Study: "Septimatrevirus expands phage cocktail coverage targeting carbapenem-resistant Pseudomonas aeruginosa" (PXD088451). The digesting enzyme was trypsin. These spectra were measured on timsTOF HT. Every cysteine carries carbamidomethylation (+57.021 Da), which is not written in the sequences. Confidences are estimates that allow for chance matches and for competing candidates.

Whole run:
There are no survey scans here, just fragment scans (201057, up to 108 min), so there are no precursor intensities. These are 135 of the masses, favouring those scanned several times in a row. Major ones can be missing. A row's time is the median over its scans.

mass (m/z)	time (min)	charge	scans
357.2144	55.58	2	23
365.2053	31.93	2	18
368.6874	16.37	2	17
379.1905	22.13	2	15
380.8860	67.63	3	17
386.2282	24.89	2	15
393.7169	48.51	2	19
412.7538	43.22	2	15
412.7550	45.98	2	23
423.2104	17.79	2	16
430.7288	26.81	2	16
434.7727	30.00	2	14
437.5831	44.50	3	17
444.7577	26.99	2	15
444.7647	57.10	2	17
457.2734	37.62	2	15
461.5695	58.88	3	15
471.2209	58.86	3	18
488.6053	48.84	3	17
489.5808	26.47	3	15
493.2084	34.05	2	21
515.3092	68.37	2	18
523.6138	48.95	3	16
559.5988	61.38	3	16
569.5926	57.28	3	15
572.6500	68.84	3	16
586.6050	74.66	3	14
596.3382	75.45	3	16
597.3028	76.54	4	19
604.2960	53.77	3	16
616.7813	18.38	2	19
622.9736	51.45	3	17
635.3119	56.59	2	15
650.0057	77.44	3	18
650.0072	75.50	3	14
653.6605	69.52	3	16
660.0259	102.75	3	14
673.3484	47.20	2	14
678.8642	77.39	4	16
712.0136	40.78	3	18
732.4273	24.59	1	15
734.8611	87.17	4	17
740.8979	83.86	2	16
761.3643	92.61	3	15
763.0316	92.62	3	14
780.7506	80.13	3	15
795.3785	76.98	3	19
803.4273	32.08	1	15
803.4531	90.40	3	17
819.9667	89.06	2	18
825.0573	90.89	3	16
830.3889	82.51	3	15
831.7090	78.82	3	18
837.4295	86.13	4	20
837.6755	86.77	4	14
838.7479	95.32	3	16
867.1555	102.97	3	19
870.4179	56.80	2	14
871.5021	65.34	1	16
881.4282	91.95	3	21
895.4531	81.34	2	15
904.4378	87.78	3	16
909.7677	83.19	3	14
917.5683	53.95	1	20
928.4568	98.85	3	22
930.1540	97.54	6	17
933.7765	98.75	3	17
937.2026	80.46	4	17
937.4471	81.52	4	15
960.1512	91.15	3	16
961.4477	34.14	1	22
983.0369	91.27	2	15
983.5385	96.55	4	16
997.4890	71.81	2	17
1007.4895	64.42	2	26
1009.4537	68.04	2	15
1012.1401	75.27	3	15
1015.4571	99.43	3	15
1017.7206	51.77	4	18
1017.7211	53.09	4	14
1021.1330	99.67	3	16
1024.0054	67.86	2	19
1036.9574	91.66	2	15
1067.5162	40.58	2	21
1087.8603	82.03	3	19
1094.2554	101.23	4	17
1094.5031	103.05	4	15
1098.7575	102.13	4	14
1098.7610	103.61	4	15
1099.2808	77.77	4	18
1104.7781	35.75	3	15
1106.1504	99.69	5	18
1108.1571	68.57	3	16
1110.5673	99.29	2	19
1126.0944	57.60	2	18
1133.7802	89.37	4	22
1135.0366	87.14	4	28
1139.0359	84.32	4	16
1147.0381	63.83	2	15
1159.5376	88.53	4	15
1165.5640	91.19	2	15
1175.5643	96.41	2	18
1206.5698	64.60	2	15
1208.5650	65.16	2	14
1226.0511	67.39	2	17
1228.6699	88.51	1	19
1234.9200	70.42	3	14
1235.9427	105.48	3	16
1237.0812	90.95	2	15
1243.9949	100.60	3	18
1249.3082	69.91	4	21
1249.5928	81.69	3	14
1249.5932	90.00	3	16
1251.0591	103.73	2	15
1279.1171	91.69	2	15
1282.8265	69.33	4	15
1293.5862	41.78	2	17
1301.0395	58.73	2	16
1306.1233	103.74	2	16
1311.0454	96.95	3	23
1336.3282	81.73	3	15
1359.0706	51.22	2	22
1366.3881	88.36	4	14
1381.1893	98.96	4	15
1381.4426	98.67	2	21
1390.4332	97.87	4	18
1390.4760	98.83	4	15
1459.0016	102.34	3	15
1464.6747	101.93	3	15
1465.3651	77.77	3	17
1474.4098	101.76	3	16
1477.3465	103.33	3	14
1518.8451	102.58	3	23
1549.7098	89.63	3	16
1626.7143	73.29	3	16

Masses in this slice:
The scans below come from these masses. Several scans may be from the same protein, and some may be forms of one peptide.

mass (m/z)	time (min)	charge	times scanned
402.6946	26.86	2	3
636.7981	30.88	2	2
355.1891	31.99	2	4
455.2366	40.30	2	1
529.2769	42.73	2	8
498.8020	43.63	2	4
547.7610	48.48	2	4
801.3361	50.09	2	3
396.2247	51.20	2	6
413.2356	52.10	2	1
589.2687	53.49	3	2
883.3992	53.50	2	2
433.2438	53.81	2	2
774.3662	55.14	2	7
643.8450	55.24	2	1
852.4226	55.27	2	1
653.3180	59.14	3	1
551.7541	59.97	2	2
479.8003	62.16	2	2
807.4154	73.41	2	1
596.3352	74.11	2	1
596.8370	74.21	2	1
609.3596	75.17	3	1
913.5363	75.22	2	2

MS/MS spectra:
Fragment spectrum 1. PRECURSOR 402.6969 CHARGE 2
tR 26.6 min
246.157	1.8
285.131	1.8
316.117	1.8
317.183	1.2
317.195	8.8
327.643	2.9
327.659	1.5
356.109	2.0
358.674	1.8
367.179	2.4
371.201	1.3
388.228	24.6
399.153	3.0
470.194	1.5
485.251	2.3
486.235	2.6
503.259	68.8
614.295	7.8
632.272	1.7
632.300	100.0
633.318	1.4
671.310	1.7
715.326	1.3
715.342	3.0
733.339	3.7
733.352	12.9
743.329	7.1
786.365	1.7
Assigned peaks: 246.157 [y2+], 317.195 [y3+], 388.228 [y4+], 503.259 [y5+], 632.300 [y6+], 733.352 [y7+], 367.179 [y7++], 371.201 [y4-NH3+], 485.251 [y5-H2O+], 486.235 [y5-NH3+], 614.295 [y6-H2O+], 715.342 [y7-H2O+], 399.153 [b4-H2O+], 470.194 [b5-H2O+], 316.117 [int(EDA)]
Best candidate: ATEDAAAR (prob. 0.99)

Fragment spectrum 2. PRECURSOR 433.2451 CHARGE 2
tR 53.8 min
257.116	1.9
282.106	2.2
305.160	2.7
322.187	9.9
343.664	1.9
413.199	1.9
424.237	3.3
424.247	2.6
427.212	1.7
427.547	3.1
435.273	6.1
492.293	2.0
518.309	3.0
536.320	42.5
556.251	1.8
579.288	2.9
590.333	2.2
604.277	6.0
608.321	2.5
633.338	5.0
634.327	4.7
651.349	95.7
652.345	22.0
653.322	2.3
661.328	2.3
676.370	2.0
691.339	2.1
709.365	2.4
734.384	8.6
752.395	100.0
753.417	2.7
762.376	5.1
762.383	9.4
Assigned peaks: 322.187 [y2+], 435.273 [y3+], 536.320 [y4+], 651.349 [y5+], 752.395 [y6+], 305.160 [y2-NH3+], 518.309 [y4-H2O+], 633.338 [y5-H2O+], 734.384 [y6-H2O+], 424.237 [prec-H2O++]
Best candidate: LTDTLFR (prob. 0.98)

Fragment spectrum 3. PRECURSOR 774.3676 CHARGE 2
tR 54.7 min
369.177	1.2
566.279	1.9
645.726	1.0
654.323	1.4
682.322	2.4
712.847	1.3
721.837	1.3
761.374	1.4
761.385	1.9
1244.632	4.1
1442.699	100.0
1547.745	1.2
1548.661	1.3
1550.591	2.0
Assigned peaks: none
Best candidate: no reliable match

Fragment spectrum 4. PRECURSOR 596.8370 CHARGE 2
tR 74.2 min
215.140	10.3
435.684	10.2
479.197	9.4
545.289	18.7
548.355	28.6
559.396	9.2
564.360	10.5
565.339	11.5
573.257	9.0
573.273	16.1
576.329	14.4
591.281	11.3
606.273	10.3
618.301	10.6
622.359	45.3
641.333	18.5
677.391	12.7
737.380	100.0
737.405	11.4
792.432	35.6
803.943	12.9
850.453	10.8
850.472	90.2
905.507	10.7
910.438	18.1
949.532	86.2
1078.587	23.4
Assigned peaks: 565.339 [y5+], 622.359 [y6+], 737.380 [y7+], 850.472 [y8+], 949.532 [y9+], 1078.587 [y10+], 215.140 [a2+]
Best candidate: LEVIDGFASLK as its M+1 isotope (prob. 0.99)

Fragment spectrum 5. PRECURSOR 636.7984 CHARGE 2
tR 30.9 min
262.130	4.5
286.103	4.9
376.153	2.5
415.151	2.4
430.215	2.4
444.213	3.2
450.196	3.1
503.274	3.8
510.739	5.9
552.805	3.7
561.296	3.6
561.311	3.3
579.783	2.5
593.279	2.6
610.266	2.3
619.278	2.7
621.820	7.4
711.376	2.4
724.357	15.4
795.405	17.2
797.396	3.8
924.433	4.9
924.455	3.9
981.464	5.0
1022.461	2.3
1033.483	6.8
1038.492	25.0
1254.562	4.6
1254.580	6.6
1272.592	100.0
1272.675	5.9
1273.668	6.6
Assigned peaks: 561.296 [y4+], 724.357 [y5+], 795.405 [y6+], 924.433 [y7+], 981.464 [y8+], 1038.492 [y9+], 593.279 [y10++], 510.739 [y9-H2O++]
Best candidate: SFGGEAYEEKR (prob. 0.99)

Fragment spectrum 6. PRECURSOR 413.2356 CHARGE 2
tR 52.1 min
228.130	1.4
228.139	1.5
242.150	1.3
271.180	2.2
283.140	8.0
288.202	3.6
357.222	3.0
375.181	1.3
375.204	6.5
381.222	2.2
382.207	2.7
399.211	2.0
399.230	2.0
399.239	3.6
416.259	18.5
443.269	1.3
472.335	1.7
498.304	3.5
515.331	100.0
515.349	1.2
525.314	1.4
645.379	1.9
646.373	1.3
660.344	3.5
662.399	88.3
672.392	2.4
Assigned peaks: 288.202 [y2+], 515.331 [y5+], 662.399 [y6+], 271.180 [y2-NH3+], 498.304 [y5-NH3+], 645.379 [y6-NH3+], 283.140 [a2+], 375.204 [int(FAGV)]
Best candidate: YFAGVIR (prob. 0.60)

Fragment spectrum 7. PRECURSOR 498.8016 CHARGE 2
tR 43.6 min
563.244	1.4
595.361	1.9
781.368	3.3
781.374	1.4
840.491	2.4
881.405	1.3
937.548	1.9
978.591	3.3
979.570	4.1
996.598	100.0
Assigned peaks: 840.491 [y8+], 595.361 [b5+], 996.598 [prec+]
Best candidate: RPVLELGGR (prob. 0.70)

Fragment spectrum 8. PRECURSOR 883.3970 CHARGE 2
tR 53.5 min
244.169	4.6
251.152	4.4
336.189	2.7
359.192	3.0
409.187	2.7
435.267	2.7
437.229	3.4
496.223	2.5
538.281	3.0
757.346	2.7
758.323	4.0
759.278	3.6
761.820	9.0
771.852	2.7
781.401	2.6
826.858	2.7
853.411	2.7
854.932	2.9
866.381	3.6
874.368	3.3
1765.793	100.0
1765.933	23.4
Assigned peaks: 244.169 [y2+], 359.192 [y3+], 853.411 [y7+], 758.323 [y12++], 826.858 [y13++], 251.152 [b2+], 437.229 [b3+], 538.281 [b4+], 761.820 [b12++], 1765.793 [prec+]
Best candidate: LHWTMDEDELHDPK (prob. 0.99)

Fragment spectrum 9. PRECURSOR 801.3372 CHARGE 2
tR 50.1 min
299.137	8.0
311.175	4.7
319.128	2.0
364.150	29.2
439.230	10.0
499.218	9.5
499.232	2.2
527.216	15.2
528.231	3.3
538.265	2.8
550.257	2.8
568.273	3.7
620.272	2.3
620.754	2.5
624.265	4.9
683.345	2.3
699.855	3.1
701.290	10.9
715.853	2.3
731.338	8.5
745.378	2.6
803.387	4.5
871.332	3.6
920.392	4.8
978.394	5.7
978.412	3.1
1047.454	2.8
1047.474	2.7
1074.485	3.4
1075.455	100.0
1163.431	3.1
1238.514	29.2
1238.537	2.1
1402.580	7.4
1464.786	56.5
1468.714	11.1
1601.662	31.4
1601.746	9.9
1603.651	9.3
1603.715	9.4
Assigned peaks: 439.230 [y4+], 568.273 [y5+], 731.338 [y6+], 978.394 [y8+], 1075.455 [y9+], 1238.514 [y10+], 701.290 [y11++], 364.150 [b3+], 527.216 [b4+], 624.265 [b5+], 871.332 [b7+], 1163.431 [b9+], 550.257 [y5-H2O+], 499.218 [a4+], 1601.662 [prec+]
Best candidate: AEYYPSCYEPVSH (prob. 0.99)

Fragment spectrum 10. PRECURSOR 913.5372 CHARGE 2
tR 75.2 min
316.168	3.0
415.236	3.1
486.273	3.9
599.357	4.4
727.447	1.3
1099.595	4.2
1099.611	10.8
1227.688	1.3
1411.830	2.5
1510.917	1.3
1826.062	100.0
Assigned peaks: 1099.611 [y10+], 1227.688 [y11+], 1411.830 [y13+], 1510.917 [y14+], 316.168 [b3+], 415.236 [b4+], 486.273 [b5+], 599.357 [b6+], 727.447 [b7+], 1826.062 [prec+]
Best candidate: AMLVALKPSLTQADVLR (prob. 0.90)

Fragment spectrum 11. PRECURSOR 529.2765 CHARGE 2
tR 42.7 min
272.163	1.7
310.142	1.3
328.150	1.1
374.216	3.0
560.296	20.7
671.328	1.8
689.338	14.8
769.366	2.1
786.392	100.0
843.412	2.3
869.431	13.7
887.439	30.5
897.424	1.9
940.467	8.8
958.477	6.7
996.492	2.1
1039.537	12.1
Assigned peaks: 374.216 [y3+], 560.296 [y4+], 689.338 [y5+], 786.392 [y6+], 887.439 [y7+], 958.477 [y8+], 272.163 [b3+], 671.328 [y5-H2O+], 769.366 [y6-NH3+], 869.431 [y7-H2O+], 940.467 [y8-H2O+], 310.142 [int(TPE-H2O)], 328.150 [int(TPE)]
Best candidate: VATPEWQAR (prob. 0.99)

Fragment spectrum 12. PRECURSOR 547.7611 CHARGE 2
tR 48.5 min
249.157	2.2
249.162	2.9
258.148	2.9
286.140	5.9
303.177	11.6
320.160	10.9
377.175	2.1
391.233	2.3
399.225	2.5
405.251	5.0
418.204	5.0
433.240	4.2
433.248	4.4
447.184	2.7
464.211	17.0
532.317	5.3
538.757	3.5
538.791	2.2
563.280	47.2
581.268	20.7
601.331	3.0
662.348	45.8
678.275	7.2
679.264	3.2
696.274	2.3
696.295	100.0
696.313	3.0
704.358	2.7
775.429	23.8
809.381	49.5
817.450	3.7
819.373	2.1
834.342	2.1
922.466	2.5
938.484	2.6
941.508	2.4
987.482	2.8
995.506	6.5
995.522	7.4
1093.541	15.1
Assigned peaks: 303.177 [y2+], 418.204 [y3+], 581.268 [y4+], 696.295 [y5+], 809.381 [y6+], 922.466 [y7+], 286.140 [b3+], 399.225 [b4+], 679.264 [y5-NH3+], 258.148 [a3+], 538.757 [prec-H2O++]
Best candidate: DGLIDYDQR (prob. 0.99)
Likely also present: VGYIVVSSDR, 2+, precursor 547.80. Ions: 320.160 [b3+], 433.248 [b4+], 464.211 [y4+], 532.317 [b5+], 563.280 [y5+], 662.348 [y6+], 775.429 [y7+], 995.522 [y9+]

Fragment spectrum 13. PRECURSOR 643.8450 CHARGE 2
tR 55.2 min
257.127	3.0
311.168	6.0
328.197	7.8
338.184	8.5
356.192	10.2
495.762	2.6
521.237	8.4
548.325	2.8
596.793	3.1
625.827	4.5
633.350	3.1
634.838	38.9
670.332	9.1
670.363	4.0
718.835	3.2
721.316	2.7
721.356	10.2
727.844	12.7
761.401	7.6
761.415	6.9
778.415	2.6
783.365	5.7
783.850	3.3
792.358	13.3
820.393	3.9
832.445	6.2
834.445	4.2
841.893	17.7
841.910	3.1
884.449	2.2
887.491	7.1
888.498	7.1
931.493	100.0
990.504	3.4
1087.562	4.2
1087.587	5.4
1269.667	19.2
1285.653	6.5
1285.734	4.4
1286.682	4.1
Assigned peaks: 521.237 [y4+], 721.356 [y6+], 834.445 [y7+], 931.493 [y8+], 1087.587 [y10+], 257.127 [b3+], 356.192 [b4+], 338.184 [b4-H2O+], 548.325 [b6-H2O+], 328.197 [a4+], 634.838 [prec-H2O++], 1286.682 [prec+], 670.363 [int(PLTVCV)]
Best candidate: QAGVPLTVCVDK (prob. 0.99)

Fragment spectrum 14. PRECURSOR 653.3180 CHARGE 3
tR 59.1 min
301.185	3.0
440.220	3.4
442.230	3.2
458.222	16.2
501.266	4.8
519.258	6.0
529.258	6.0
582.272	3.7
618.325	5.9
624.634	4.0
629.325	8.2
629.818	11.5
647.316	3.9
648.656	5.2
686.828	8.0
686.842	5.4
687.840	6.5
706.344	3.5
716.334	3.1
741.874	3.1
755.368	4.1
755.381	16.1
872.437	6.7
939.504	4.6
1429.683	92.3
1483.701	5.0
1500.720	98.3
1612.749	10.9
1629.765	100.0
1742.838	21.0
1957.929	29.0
Assigned peaks: 519.258 [y5+], 618.325 [y6+], 755.381 [y7+], 939.504 [y9+], 629.325 [y12++], 686.828 [y13++], 1429.683 [y14+], 1500.720 [y15+], 1629.765 [y16+], 1742.838 [y17+], 458.222 [b5+], 529.258 [b6+], 706.344 [y14-H2O++], 1483.701 [y15-NH3+], 1612.749 [y16-NH3+], 440.220 [b5-H2O+], 501.266 [a6+], 647.316 [prec-H2O+++], 1957.929 [prec+]
Best candidate: SGALEAGDGNFALHVDAASR (prob. 0.99)

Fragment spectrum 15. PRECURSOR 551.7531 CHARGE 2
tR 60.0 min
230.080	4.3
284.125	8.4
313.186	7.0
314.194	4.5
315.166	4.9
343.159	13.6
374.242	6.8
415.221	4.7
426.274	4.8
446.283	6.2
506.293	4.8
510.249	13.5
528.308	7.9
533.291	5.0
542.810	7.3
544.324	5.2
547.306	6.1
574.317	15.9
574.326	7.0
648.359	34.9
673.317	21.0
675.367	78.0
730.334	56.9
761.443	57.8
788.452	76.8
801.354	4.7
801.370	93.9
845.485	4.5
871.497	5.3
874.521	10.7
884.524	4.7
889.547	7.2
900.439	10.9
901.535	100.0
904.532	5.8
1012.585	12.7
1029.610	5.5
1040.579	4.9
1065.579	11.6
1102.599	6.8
Assigned peaks: 510.249 [y4+], 673.317 [y5+], 730.334 [y6+], 801.370 [y7+], 900.439 [y8+], 284.125 [b3-H2O+], 315.166 [int(SVAG)]
Best candidate: DSVAGYMFGR (prob. 0.99)
Protein: Uncharacterized protein (A0A6M4B781, Pseudomonas phage Epa15)
Likely also present: AQLLTEALGGK, 2+, precursor 550.82. Ions: 313.186 [b3+], 374.242 [y4+], 426.274 [b4+], 574.317 [y6+], 675.367 [y7+], 788.452 [y8+], 901.535 [y9+]

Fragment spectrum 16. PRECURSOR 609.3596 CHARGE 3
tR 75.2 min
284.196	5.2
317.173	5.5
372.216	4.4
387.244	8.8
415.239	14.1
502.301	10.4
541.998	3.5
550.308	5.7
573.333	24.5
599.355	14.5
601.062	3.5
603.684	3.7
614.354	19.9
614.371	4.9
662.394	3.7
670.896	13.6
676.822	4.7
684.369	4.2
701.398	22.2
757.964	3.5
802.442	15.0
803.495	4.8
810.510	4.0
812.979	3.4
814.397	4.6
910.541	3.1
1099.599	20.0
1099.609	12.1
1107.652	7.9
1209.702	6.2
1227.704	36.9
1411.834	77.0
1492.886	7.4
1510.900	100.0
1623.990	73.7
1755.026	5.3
The same neutral mass as scan 10, in a different charge state and at about the same time. Recurring here: scan 10's b4+, b6+, y10+, y11+, y13+ and y14+.
Assigned peaks: 502.301 [y4+], 573.333 [y5+], 701.398 [y6+], 802.442 [y7+], 1099.609 [y10+], 550.308 [y10++], 1227.704 [y11+], 614.354 [y11++], 670.896 [y12++], 1411.834 [y13+], 1510.900 [y14+], 1623.990 [y15+], 541.998 [y15+++], 1755.026 [y16+], 415.239 [b4+], 599.355 [b6+], 684.369 [y6-NH3+], 1209.702 [y11-H2O+], 662.394 [y12-NH3++], 1492.886 [y14-H2O+], 803.495 [y15-H2O++], 1107.652 [b11-H2O+], 387.244 [a4+], 603.684 [prec-NH3+++], 284.196 [int(LVA)]
Best candidate: AMLVALKPSLTQADVLR (prob. 0.99)

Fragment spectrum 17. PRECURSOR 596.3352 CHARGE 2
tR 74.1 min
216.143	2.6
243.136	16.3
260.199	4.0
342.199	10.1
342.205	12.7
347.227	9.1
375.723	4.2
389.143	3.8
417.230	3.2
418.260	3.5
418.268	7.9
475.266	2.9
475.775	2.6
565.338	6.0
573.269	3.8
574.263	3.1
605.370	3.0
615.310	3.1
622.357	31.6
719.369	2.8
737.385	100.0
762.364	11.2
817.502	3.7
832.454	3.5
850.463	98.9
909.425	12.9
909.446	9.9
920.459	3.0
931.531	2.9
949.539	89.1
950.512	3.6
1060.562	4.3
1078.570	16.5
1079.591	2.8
Assigned peaks: 260.199 [y2+], 347.227 [y3+], 418.268 [y4+], 565.338 [y5+], 622.357 [y6+], 737.385 [y7+], 850.463 [y8+], 949.539 [y9+], 475.266 [y9++], 1078.570 [y10+], 243.136 [b2+], 342.205 [b3+], 719.369 [y7-H2O+], 832.454 [y8-H2O+], 417.230 [y8-NH3++], 931.531 [y9-H2O+], 1060.562 [y10-H2O+]
Best candidate: LEVIDGFASLK (prob. 0.99)

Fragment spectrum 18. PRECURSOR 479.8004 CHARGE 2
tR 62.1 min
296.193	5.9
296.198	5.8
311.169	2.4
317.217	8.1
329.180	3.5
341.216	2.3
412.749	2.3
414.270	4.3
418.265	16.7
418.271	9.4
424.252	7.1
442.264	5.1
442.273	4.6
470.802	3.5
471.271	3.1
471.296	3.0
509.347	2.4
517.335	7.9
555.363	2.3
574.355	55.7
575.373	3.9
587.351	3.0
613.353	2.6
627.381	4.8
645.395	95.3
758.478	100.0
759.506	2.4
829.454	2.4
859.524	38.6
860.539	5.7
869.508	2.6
Assigned peaks: 317.217 [y3+], 418.265 [y4+], 517.335 [y5+], 574.355 [y6+], 645.395 [y7+], 758.478 [y8+], 859.524 [y9+], 442.264 [b5+], 627.381 [y7-H2O+], 296.198 [b3-H2O+], 424.252 [b5-H2O+], 414.270 [a5+], 470.802 [prec-H2O++], 471.296 [prec-NH3++], 329.180 [int(AGVT)], 341.216 [int(LAGV)]
Best candidate: VTLAGVTIGK (prob. 0.99)

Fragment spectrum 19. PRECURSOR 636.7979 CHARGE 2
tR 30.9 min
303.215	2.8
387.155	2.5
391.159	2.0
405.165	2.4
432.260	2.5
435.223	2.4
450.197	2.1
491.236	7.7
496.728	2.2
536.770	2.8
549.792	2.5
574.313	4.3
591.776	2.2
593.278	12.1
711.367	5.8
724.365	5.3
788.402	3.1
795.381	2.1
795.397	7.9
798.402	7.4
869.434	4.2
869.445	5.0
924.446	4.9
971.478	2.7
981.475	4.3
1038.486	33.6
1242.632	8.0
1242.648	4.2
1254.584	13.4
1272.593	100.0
The same precursor as scan 5 and at about the same time. The peaks in common include that scan's y5+, y6+, y7+, y8+, y9+ and y10++.
Assigned peaks: 303.215 [y2+], 432.260 [y3+], 724.365 [y5+], 795.397 [y6+], 924.446 [y7+], 981.475 [y8+], 491.236 [y8++], 1038.486 [y9+], 593.278 [y10++], 1272.593 [prec+]
Best candidate: SFGGEAYEEKR (prob. 0.99)
Likely also present: DSTTASHAAAWR, 2+, precursor 637.30. Ions: 405.165 [b4+], 574.313 [y5+], 711.367 [y6+], 798.402 [y7+], 869.445 [y8+]

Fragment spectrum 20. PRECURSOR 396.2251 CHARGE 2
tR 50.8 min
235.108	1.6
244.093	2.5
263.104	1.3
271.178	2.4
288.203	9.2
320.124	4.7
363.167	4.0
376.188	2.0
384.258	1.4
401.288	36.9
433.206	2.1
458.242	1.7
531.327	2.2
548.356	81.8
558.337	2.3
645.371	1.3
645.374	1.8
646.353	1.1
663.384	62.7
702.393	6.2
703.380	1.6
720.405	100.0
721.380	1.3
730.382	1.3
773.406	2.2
Assigned peaks: 288.203 [y2+], 401.288 [y3+], 548.356 [y4+], 663.384 [y5+], 720.405 [y6+], 244.093 [b3+], 271.178 [y2-NH3+], 384.258 [y3-NH3+], 531.327 [y4-NH3+], 645.371 [y5-H2O+], 646.353 [y5-NH3+], 702.393 [y6-H2O+], 703.380 [y6-NH3+], 235.108 [int(DF-CO)], 263.104 [int(DF)], 320.124 [int(GDF)], 376.188 [int(DFI)], 433.206 [int(GDFI)]
Best candidate: AGDFIIR (prob. 0.99)

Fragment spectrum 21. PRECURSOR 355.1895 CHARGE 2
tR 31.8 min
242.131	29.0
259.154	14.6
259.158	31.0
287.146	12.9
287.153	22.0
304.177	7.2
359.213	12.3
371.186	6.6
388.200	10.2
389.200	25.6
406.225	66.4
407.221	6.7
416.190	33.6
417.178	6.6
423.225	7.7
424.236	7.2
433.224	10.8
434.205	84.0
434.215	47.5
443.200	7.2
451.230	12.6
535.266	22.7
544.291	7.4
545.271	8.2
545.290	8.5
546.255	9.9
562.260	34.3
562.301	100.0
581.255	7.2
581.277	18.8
Assigned peaks: none
Best candidate: unknown

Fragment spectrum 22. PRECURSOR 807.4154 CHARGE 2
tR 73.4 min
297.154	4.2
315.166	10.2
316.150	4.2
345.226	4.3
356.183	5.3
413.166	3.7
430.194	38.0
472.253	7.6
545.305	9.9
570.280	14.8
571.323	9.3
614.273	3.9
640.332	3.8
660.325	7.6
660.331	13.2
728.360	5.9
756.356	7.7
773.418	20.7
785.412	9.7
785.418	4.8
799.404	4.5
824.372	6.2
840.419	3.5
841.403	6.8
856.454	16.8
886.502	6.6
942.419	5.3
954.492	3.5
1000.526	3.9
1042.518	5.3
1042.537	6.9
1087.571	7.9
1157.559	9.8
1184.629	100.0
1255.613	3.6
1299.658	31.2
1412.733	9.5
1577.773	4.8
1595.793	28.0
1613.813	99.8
Assigned peaks: 345.226 [y3+], 545.305 [y5+], 660.331 [y6+], 773.418 [y7+], 886.502 [y8+], 1087.571 [y10+], 1184.629 [y11+], 1299.658 [y12+], 1412.733 [y13+], 315.166 [b3+], 430.194 [b4+], 614.273 [b6+], 841.403 [b8+], 954.492 [b9+], 297.154 [b3-H2O+], 413.166 [b4-NH3+], 824.372 [b8-NH3+], 1613.813 [prec+], 316.150 [int(SLD)], 640.332 [int(PSNILD)]
Best candidate: NSLDPSNILDAEGIR (prob. 0.99)

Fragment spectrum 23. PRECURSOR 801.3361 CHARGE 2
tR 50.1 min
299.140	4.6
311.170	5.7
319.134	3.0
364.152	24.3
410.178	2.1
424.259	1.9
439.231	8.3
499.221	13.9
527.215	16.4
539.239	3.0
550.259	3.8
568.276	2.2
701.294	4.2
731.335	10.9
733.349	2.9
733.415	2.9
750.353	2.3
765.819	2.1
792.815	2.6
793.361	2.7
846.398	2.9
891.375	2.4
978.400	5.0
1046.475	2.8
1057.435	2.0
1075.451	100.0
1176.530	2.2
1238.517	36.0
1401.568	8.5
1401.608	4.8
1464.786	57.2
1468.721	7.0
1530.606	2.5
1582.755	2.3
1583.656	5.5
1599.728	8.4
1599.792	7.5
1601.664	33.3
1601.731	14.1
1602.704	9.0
The same precursor as scan 9 and at about the same time. Recurring here: that scan's b4+, y4+, y5+, y6+, y8+, y9+, y10+ and y11++.
Assigned peaks: 439.231 [y4+], 568.276 [y5+], 731.335 [y6+], 891.375 [y7+], 978.400 [y8+], 1075.451 [y9+], 1238.517 [y10+], 1401.568 [y11+], 701.294 [y11++], 1530.606 [y12+], 765.819 [y12++], 364.152 [b3+], 527.215 [b4+], 550.259 [y5-H2O+], 1057.435 [y9-H2O+], 499.221 [a4+], 792.815 [prec-NH3++], 1601.664 [prec+]
Best candidate: AEYYPSCYEPVSH (prob. 0.99)

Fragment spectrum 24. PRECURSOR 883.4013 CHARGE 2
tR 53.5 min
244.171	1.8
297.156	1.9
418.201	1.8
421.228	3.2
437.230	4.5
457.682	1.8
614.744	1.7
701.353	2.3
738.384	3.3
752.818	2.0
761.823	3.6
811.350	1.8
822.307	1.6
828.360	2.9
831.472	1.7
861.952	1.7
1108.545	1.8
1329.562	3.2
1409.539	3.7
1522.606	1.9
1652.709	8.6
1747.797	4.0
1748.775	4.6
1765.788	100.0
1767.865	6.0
Assigned peaks: 738.384 [y6+], 1329.562 [y11+], 1652.709 [y13+], 437.230 [b3+], 1522.606 [b12+], 761.823 [b12++], 418.201 [y7-H2O++], 752.818 [b12-H2O++], 1765.788 [prec+]
Best candidate: LHWTMDEDELHDPK (prob. 0.90)

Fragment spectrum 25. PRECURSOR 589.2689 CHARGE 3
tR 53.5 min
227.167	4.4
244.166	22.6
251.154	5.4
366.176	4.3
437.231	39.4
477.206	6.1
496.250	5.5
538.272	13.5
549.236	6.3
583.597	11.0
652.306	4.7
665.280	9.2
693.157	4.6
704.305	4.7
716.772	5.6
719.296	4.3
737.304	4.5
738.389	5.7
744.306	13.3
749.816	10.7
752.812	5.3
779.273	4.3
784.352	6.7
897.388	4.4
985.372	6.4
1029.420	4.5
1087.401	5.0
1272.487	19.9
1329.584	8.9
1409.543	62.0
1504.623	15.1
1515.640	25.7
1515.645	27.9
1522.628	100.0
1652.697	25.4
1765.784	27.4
Same neutral mass as scan 24, in a different charge state and at about the same time. Shared peaks include that scan's b3+, b12+, y6+, y11+ and y13+.
Assigned peaks: 244.166 [y2+], 496.250 [y4+], 738.389 [y6+], 549.236 [y9++], 1329.584 [y11+], 665.280 [y11++], 1515.640 [y12+], 1652.697 [y13+], 251.154 [b2+], 437.231 [b3+], 538.272 [b4+], 784.352 [b6+], 704.305 [b11++], 1522.628 [b12+], 749.816 [y12-NH3++], 1504.623 [b12-H2O+], 752.812 [b12-H2O++], 583.597 [prec-NH3+++], 1765.784 [prec+], 366.176 [int(LHD)]
Best candidate: LHWTMDEDELHDPK (prob. 0.99)

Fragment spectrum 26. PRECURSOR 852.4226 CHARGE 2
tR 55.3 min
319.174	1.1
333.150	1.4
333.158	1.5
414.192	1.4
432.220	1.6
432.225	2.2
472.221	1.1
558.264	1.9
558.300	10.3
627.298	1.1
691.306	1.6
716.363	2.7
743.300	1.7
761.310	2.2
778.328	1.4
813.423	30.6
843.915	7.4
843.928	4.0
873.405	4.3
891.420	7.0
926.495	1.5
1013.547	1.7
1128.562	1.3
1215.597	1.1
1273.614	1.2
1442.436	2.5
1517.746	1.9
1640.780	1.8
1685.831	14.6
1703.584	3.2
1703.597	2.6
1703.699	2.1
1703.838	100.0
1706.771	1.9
Assigned peaks: 319.174 [y3+], 558.300 [y6+], 716.363 [y8+], 813.423 [y9+], 926.495 [y10+], 1013.547 [y11+], 1128.562 [y12+], 1215.597 [y13+], 333.158 [b3+], 432.225 [b4+], 691.306 [b7+], 778.328 [b8+], 891.420 [b9+], 472.221 [b5-NH3+], 558.264 [b6-H2O+], 761.310 [b8-NH3+], 873.405 [b9-H2O+], 843.915 [prec-NH3++], 1703.838 [prec+]
Best candidate: QGFVGSDSLPGTPAAGSR (prob. 0.99)

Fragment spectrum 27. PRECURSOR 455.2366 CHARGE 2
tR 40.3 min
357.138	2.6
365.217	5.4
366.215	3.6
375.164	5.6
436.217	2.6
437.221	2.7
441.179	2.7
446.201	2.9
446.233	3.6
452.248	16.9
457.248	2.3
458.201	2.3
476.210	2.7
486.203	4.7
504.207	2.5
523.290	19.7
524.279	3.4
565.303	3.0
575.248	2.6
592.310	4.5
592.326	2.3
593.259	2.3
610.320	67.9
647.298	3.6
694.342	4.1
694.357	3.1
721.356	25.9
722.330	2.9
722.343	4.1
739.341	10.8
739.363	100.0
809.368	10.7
Assigned peaks: 365.217 [y3+], 452.248 [y4+], 523.290 [y5+], 610.320 [y6+], 739.363 [y7+], 592.310 [y6-H2O+], 721.356 [y7-H2O+], 722.330 [y7-NH3+], 446.233 [prec-H2O++]
Best candidate: GLESASFAK (prob. 0.99)

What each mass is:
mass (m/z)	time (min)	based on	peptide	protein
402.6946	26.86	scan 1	ATEDAAAR	-
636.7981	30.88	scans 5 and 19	SFGGEAYEEKR	-
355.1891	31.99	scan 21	not assigned	-
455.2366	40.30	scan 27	GLESASFAK	-
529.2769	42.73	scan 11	VATPEWQAR	-
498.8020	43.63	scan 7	RPVLELGGR (uncertain)	-
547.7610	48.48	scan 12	DGLIDYDQR	-
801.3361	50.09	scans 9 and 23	AEYYPSCYEPVSH	-
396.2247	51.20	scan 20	AGDFIIR	-
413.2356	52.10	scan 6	YFAGVIR (uncertain)	-
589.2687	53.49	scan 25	LHWTMDEDELHDPK	-
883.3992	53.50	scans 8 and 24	LHWTMDEDELHDPK	-
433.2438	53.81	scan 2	LTDTLFR	-
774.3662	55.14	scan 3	not assigned	-
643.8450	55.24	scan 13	QAGVPLTVCVDK	-
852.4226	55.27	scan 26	QGFVGSDSLPGTPAAGSR	-
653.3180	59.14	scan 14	SGALEAGDGNFALHVDAASR	-
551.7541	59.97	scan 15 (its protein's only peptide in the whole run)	DSVAGYMFGR	Uncharacterized protein (A0A6M4B781) (rests on one peptide)
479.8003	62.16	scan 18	VTLAGVTIGK	-
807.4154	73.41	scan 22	NSLDPSNILDAEGIR	-
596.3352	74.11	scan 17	LEVIDGFASLK	-
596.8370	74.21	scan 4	LEVIDGFASLK as its M+1 isotope	-
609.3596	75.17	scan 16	AMLVALKPSLTQADVLR	-
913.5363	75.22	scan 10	AMLVALKPSLTQADVLR	-